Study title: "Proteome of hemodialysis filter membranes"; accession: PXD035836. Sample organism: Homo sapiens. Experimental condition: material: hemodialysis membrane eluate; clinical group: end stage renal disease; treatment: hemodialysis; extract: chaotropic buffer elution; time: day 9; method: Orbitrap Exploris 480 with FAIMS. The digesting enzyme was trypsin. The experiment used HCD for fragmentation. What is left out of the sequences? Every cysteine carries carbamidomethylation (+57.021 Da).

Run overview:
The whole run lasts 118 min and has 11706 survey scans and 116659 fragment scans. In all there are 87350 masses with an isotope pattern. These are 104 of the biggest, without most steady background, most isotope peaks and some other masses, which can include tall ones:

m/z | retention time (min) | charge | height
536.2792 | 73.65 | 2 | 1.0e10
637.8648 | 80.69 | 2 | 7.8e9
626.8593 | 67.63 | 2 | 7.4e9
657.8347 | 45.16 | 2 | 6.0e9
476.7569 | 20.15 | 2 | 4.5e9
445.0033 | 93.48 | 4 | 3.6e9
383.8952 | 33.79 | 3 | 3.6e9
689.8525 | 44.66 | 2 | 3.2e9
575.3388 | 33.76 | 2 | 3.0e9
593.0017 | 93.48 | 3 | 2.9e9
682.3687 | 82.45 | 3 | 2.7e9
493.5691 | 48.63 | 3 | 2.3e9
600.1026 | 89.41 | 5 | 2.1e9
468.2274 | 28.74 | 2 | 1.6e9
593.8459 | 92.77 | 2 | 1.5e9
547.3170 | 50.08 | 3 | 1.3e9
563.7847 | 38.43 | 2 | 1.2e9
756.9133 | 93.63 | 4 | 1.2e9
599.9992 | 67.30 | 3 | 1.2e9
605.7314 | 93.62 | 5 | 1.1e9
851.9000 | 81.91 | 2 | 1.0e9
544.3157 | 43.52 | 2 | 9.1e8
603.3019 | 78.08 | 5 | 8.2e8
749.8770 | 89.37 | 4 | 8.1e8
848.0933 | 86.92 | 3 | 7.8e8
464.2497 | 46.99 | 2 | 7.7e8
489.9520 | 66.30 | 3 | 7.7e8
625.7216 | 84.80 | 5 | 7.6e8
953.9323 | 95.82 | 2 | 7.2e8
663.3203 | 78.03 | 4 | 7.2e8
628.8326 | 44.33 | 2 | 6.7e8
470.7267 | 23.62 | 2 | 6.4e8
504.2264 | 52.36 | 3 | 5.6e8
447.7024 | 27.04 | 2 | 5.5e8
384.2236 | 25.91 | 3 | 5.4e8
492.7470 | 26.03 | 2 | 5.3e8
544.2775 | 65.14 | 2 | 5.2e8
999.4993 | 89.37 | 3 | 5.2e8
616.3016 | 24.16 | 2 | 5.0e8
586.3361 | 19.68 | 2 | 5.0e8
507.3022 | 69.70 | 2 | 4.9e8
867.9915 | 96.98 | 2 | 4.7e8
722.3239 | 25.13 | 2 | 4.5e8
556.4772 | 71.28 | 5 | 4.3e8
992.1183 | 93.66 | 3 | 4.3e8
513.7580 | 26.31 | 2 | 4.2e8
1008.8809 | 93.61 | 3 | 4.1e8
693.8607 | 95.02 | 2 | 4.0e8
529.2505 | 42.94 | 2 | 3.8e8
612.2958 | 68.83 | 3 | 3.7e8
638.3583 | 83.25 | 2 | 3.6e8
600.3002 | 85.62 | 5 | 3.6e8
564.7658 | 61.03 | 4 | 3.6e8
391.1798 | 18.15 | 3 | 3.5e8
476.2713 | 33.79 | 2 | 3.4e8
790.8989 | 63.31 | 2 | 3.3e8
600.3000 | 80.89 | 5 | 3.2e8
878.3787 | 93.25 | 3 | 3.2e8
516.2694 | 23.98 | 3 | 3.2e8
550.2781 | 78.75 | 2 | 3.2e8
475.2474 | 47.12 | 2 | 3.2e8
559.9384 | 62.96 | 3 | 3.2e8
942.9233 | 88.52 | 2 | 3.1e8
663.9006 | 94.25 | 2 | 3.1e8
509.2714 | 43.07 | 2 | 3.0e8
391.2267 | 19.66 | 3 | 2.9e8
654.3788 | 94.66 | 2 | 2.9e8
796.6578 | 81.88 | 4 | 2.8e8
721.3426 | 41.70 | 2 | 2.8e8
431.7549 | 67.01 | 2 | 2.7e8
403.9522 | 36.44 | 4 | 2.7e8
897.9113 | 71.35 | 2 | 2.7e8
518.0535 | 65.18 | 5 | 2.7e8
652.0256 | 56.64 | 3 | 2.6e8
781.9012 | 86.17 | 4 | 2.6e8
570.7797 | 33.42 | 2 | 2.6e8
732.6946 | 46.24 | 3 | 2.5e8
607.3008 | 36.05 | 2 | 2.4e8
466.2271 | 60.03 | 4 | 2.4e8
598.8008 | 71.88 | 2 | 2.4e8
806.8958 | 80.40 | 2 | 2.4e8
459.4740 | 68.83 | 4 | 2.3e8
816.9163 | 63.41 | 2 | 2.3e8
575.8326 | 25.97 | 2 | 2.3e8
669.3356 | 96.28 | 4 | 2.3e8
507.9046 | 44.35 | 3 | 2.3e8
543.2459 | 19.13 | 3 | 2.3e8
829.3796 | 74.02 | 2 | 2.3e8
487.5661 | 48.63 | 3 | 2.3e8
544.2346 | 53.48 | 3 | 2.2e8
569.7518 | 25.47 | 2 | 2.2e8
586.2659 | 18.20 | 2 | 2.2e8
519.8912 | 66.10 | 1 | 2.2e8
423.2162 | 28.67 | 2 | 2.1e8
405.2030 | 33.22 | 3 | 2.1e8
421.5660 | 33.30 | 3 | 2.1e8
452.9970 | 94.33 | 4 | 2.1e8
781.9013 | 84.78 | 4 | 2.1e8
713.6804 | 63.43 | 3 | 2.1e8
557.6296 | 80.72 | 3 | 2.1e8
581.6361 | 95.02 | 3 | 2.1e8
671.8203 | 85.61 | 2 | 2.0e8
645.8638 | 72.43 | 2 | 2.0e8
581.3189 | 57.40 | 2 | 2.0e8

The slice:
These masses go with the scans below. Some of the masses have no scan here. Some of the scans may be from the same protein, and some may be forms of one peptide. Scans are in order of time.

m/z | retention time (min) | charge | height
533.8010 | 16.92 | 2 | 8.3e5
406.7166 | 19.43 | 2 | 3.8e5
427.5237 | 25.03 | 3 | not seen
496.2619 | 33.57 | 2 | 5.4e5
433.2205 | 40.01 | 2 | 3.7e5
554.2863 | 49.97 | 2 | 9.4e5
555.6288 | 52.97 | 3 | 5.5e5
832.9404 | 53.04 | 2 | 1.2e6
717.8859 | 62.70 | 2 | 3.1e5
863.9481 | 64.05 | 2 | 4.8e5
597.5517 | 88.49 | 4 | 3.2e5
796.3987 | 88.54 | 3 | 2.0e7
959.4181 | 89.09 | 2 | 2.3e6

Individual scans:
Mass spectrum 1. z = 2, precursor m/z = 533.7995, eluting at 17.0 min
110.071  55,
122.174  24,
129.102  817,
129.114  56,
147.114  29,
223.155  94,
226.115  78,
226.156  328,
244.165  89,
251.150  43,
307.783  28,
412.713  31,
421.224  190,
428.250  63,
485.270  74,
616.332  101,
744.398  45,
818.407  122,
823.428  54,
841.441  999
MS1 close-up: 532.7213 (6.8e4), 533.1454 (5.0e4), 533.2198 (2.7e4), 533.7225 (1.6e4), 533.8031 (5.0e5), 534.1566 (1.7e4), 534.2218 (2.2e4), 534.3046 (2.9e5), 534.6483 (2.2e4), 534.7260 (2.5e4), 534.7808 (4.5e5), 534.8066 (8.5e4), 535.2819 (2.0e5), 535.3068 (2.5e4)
Ions assigned: 147.11: y1 +K, 244.17: y2 +P, 428.25: y4 +PS, 616.33: y6 +TS, 744.40: y7 +Q, 841.44: y8 +P, 421.22: y8²⁺, 485.27: y9²⁺ +K, 226.16: b2 +PK, 823.43: b8, 129.10: y1-H2O, 412.71: y8-NH3²⁺
First choice: PKPQTSPSPK
Estimated confidence: very strong
Source protein: Adenylyl cyclase-associated protein 1 (CAP1, Q01518)

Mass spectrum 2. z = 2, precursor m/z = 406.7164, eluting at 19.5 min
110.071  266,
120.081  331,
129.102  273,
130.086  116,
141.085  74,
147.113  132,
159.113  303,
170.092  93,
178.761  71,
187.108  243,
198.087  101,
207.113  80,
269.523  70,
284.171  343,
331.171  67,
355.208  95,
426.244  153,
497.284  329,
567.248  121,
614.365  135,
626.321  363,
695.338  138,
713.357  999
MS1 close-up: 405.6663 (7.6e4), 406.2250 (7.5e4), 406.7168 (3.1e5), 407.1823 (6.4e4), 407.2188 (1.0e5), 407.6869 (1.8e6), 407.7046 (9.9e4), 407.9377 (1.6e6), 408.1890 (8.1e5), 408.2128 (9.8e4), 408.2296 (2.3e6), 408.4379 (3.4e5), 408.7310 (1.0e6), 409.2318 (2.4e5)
Ions assigned: 147.11: y1 +K, 284.17: y2 +H, 355.21: y3 +A, 426.24: y4 +A, 497.28: y5 +A, 626.32: y6 +E, 713.36: y7 +S, 187.11: b2 +VS, 129.10: y1-H2O, 130.09: y1-NH3, 695.34: y7-H2O, 159.11: a2, 110.07: immonium H
First choice: VSEAAAHK
Estimated confidence: very strong
Source protein: Ficolin-3 (FCN3, O75636)

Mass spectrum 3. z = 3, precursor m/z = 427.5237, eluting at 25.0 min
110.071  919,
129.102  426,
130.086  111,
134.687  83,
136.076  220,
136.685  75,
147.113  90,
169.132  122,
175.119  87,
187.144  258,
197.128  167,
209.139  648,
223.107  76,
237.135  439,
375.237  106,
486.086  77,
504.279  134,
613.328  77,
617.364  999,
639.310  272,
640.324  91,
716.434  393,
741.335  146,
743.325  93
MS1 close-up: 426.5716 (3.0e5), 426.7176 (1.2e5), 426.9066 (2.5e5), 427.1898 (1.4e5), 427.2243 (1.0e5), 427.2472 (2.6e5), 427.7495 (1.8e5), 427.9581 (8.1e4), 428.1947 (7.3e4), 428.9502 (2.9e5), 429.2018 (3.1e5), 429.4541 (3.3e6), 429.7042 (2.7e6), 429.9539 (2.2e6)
Ions assigned: nothing assigned
First choice: none found

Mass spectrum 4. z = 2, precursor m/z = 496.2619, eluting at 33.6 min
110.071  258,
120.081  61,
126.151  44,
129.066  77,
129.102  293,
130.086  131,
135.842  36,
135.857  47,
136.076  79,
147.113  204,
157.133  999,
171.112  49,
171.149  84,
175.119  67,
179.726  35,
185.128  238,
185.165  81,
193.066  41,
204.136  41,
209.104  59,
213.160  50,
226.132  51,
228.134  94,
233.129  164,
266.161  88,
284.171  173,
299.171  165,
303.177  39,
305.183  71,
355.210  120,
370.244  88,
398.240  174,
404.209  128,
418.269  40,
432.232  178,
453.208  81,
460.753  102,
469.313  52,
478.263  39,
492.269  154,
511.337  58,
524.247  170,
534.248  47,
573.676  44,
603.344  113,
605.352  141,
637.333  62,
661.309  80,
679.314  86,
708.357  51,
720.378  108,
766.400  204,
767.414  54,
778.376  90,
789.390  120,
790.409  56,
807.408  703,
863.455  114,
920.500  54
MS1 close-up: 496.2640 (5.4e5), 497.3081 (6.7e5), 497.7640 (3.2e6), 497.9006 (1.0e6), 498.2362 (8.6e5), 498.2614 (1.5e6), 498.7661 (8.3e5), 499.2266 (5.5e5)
Ions assigned: 147.11: y1 +K, 204.14: y2 +G, 305.18: y3 +T, 418.27: y4 +L, 603.34: y6 +NA, 766.40: y7 +Y, 863.46: y8 +P, 432.23: y8²⁺, 129.07: b2 +GA, 129.10: y1-H2O, 130.09: y1-NH3, 136.08: immonium Y
First choice: GAPYNALTGK
Estimated confidence: strong
Source protein: Neudesin (NENF, Q9UMX5)

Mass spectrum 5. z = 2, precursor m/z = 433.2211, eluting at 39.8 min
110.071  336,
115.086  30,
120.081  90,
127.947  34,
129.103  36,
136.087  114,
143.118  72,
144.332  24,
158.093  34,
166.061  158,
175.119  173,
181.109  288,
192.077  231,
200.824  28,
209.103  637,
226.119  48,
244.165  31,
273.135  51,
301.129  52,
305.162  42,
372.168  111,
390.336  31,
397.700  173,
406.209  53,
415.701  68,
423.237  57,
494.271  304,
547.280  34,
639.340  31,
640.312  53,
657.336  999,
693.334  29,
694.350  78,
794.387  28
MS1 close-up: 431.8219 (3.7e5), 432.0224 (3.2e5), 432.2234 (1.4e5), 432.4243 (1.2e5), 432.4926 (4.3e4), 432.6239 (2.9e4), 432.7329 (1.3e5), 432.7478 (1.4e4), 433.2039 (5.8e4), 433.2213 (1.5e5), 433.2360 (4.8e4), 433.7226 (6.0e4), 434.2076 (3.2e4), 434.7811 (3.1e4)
Ions assigned: 175.12: y1 +R, 423.24: y3 +TF, 494.27: y4 +A, 657.34: y5 +Y, 794.39: y6 +H, 397.70: y6²⁺, 209.10: b2 +AH, 372.17: b3 +Y, 158.09: y1-NH3, 305.16: y2-NH3, 406.21: y3-NH3, 640.31: y5-NH3, 181.11: a2, 273.14: int(HY-CO), 301.13: int(HY), 110.07: immonium H, 120.08: immonium F
First choice: AHYATFR
Estimated confidence: very strong
Source protein: Ficolin-3 (FCN3, O75636)

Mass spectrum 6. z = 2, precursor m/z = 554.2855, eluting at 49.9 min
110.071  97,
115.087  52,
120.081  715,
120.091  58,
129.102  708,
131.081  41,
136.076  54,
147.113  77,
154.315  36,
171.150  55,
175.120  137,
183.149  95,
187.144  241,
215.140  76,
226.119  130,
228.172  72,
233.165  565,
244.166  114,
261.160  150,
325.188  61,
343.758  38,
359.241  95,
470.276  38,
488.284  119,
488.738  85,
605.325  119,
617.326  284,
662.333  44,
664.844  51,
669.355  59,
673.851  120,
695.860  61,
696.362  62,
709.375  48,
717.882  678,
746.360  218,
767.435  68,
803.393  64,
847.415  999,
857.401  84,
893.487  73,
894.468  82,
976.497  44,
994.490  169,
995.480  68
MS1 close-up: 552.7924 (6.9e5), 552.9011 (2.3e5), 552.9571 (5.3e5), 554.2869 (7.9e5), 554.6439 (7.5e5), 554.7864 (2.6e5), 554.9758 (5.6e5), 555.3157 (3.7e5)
Ions assigned: 175.12: y1 +R, 359.24: y3 +LA, 488.28: y4 +E, 617.33: y5 +E, 746.36: y6 +E, 847.42: y7 +T, 994.49: y8 +F, 261.16: b2 +LF, 470.28: y4-H2O, 488.74: y8-H2O²⁺, 233.17: a2, 120.08: immonium F
First choice: LFTEEELAR
Estimated confidence: very strong
Source protein: Neudesin (NENF, Q9UMX5)

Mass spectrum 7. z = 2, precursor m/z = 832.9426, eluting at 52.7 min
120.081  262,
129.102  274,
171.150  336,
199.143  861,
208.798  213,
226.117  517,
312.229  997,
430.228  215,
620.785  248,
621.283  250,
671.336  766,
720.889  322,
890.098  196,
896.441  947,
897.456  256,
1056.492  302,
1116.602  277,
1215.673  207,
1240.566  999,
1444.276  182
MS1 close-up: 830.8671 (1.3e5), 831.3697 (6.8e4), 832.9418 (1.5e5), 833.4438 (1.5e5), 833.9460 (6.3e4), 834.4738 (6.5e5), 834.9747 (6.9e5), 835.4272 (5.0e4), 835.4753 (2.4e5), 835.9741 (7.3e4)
Ions assigned: 430.23: y4, 671.34: y7 +PGS, 896.44: y10 +PGA, 1056.49: y11 +C, 1240.57: y13 +PS, 620.79: y13²⁺, 199.14: b2 +VV, 312.23: b3 +L, 129.10: y1-H2O, 171.15: a2, 226.12: int(PGA), 621.28: y13²⁺ M+1
First choice: VVLLPSCPGAPGSPGEK
Estimated confidence: strong
Source protein: Ficolin-3 (FCN3, O75636)

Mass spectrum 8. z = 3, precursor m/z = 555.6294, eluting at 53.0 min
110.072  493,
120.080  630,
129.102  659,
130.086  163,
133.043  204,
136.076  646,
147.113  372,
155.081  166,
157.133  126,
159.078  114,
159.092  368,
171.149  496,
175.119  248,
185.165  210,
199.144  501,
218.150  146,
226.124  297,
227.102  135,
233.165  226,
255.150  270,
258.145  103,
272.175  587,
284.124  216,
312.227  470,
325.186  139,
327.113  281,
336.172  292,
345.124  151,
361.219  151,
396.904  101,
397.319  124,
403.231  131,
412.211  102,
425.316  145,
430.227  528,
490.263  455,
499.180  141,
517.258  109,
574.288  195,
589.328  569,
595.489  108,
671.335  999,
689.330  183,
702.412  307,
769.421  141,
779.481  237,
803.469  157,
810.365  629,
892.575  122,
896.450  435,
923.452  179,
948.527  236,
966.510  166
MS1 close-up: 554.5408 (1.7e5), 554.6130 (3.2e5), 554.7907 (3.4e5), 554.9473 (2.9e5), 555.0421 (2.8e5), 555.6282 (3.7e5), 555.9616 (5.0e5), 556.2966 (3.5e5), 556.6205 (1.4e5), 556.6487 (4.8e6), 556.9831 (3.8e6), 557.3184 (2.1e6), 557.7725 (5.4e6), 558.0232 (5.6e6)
Same neutral mass as scan 7, at another charge and at about the same time. The peaks in common include scan 7's b2, b3, y4, y7 and y10.
Ions assigned: 147.11: y1 +K, 430.23: y4 +PGE, 517.26: y5 +S, 574.29: y6 +G, 671.34: y7 +P, 336.17: y7²⁺, 896.45: y10 +PGA, 199.14: b2 +VV, 312.23: b3 +L, 425.32: b4 +L, 769.42: b7 +PSC, 129.10: y1-H2O, 130.09: y1-NH3, 258.15: y2-H2O, 171.15: a2, 397.32: a4, 284.12: int(PGE), 327.11: int(PSC-H2O), 345.12: int(PSC), 133.04: immonium C(cam)
First choice: VVLLPSCPGAPGSPGEK
Estimated confidence: very strong
Source protein: Ficolin-3 (FCN3, O75636)

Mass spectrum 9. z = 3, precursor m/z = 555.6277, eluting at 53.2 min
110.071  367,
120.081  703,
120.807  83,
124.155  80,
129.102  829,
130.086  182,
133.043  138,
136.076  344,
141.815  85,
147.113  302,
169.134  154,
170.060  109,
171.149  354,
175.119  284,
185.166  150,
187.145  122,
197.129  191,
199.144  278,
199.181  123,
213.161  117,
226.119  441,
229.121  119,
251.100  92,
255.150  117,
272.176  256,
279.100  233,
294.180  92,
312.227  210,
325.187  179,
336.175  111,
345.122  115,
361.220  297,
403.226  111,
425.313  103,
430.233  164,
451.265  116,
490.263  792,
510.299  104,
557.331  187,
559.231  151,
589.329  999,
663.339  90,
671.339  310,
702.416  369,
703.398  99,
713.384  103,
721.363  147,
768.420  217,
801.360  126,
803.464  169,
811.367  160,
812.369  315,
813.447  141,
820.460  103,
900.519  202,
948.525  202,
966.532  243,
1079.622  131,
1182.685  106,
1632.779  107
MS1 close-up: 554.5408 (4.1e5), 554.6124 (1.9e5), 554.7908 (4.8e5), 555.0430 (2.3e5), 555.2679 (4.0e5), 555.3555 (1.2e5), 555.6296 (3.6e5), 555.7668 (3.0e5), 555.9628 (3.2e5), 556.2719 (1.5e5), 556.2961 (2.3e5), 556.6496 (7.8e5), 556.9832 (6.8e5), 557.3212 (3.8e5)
The same precursor as scan 8 and at about the same time. The peaks in common include scan 8's b2, b3, b4, y1, y4, y7 and y7²⁺.
Ions assigned: 147.11: y1 +K, 430.23: y4 +PGE, 671.34: y7 +PGS, 336.18: y7²⁺, 199.14: b2 +VV, 312.23: b3 +L, 425.31: b4 +L, 129.10: y1-H2O, 130.09: y1-NH3, 171.15: a2, 133.04: immonium C(cam)
First choice: VVLLPSCPGAPGSPGEK
Estimated confidence: strong
Source protein: Ficolin-3 (FCN3, O75636)

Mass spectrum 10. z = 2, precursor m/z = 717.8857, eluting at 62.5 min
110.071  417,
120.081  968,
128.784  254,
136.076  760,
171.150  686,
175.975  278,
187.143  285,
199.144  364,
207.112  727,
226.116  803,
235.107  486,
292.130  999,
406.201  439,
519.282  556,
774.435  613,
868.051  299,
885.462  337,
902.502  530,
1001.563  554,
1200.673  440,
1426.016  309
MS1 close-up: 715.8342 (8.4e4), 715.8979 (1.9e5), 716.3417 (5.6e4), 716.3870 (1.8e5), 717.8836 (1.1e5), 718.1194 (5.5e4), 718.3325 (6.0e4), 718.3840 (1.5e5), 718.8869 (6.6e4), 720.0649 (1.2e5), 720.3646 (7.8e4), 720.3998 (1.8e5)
Ions assigned: 406.20: y4, 519.28: y5 +L, 774.44: y8 +AAI, 902.50: y9 +Q, 1001.56: y10 +V, 1200.67: y13 +GAA, 235.11: b2 +AY, 292.13: b3 +G, 885.46: y9-NH3, 207.11: a2, 136.08: immonium Y
First choice: AYGAAVQAAILSGDK
Estimated confidence: very strong
Source protein: Heat shock cognate 71 kDa protein (HSPA8, P11142)

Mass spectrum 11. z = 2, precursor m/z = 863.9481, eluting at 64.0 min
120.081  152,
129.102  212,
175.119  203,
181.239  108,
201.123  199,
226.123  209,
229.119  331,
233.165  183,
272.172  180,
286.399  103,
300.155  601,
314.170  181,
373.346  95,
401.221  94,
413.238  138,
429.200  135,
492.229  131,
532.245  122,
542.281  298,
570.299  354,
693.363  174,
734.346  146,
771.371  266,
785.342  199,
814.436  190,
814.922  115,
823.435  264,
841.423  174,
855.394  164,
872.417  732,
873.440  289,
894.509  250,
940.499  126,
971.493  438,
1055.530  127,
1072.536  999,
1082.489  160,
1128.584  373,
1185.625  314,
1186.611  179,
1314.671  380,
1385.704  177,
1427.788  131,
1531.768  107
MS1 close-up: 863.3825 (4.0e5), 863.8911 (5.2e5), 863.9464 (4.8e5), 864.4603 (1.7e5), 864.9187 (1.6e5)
Ions assigned: 175.12: y1 +R, 272.17: y2 +P, 570.30: y5 +PSN, 771.37: y7 +NS, 872.42: y8 +T, 971.49: y9 +V, 1072.54: y10 +T, 1185.63: y11 +I, 1314.67: y12 +E, 229.12: b2 +DI, 300.16: b3 +A, 413.24: b4 +L, 542.28: b5 +E, 855.39: y8-NH3, 201.12: a2, 314.17: int(ALE)
First choice: DIALEITVTNSPSNPR
Estimated confidence: very strong
Source protein: Integrin alpha-6 (ITGA6, P23229)

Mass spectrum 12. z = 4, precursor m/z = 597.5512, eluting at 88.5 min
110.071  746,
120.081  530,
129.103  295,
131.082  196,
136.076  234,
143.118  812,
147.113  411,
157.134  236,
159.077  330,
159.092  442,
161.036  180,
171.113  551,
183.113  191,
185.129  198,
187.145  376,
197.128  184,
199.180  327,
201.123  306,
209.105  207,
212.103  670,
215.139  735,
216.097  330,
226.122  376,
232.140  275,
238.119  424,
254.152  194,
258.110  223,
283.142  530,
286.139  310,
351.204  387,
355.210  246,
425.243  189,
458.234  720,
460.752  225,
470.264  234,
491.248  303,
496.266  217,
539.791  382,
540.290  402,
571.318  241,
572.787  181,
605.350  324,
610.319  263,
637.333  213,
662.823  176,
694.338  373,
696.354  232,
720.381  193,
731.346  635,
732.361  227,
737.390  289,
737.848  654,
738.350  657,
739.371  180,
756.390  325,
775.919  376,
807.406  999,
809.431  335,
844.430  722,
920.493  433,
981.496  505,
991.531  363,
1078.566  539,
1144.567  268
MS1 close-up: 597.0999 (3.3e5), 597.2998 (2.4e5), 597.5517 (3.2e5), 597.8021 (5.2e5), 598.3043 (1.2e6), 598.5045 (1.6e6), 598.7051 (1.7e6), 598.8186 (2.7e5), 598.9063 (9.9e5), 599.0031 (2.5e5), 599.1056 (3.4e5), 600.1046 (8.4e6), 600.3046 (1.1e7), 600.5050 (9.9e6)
Ions assigned: 232.14: y2 +GR, 458.23: y4 +PE, 731.35: y6 +CL, 844.43: y7 +L, 981.50: y8 +H, 491.25: y8²⁺, 1144.57: y9 +Y, 572.79: y9²⁺, 694.34: y11²⁺ +GW, 737.85: y12²⁺ +S, 571.32: b5, 425.24: b4-H2O, 610.32: b6-H2O, 215.14: a2, 110.07: immonium H, 136.08: immonium Y, 159.09: immonium W, 738.35: y12²⁺ M+1
First choice: ELLSQGATLSGWYHLCLPEGR
Estimated confidence: strong
Source protein: Ficolin-3 (FCN3, O75636)

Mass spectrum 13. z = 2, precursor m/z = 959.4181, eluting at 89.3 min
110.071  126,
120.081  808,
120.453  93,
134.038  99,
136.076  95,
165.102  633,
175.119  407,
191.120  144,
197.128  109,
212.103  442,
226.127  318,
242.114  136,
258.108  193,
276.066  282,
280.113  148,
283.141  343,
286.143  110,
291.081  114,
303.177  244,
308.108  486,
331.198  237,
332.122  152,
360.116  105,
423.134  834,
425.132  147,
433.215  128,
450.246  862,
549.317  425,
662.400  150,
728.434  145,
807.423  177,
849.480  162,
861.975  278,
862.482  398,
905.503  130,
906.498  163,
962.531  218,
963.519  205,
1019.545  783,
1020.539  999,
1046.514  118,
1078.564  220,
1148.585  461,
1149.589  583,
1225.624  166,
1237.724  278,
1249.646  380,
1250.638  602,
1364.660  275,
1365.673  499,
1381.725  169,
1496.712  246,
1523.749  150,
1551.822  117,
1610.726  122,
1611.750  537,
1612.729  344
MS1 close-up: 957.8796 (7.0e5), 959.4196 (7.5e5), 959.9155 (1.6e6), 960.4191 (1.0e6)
Ions assigned: 175.12: y1 +R, 303.18: y2 +Q, 450.25: y3 +F, 549.32: y4 +V, 662.40: y5 +L, 905.50: y7 +GW, 962.53: y8 +G, 1019.55: y9 +G, 1148.59: y10 +E, 1249.65: y11 +T, 1364.66: y12 +D, 1610.73: y14 +DM, 308.11: b2 +FC, 423.13: b3 +D, 433.22: y3-NH3, 280.11: a2, 120.08: immonium F, 1149.59: y10 M+1
First choice: FCDMDTEGGGWLVFQR
Estimated confidence: very strong
Source protein: Ficolin-3 (FCN3, O75636)

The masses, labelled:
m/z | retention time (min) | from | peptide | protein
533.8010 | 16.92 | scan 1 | PKPQTSPSPK | CAP1
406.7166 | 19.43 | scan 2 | VSEAAAHK | FCN3
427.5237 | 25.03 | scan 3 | unknown | -
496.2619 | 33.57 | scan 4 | GAPYNALTGK | NENF
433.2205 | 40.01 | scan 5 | AHYATFR | FCN3
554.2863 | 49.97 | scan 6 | LFTEEELAR | NENF
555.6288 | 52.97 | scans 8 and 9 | VVLLPSCPGAPGSPGEK | FCN3
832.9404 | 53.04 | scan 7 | VVLLPSCPGAPGSPGEK | FCN3
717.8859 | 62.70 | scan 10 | AYGAAVQAAILSGDK | HSPA8
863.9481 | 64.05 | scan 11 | DIALEITVTNSPSNPR | ITGA6
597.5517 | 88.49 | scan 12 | ELLSQGATLSGWYHLCLPEGR | FCN3
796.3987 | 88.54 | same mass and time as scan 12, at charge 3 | ELLSQGATLSGWYHLCLPEGR | FCN3
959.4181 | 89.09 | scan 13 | FCDMDTEGGGWLVFQR | FCN3

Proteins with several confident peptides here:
- Scans 2, 5, 7, 8, 9, 12 and 13: 5 peptides of Ficolin-3 (FCN3, O75636). These scans cover residues 40-56, 95-115, 120-135, 193-199 and 269-276 of its 299 residues.
- Scans 4 and 6: 2 peptides of Neudesin (NENF, Q9UMX5). These scans cover residues 46-54 and 85-94 of its 172 residues.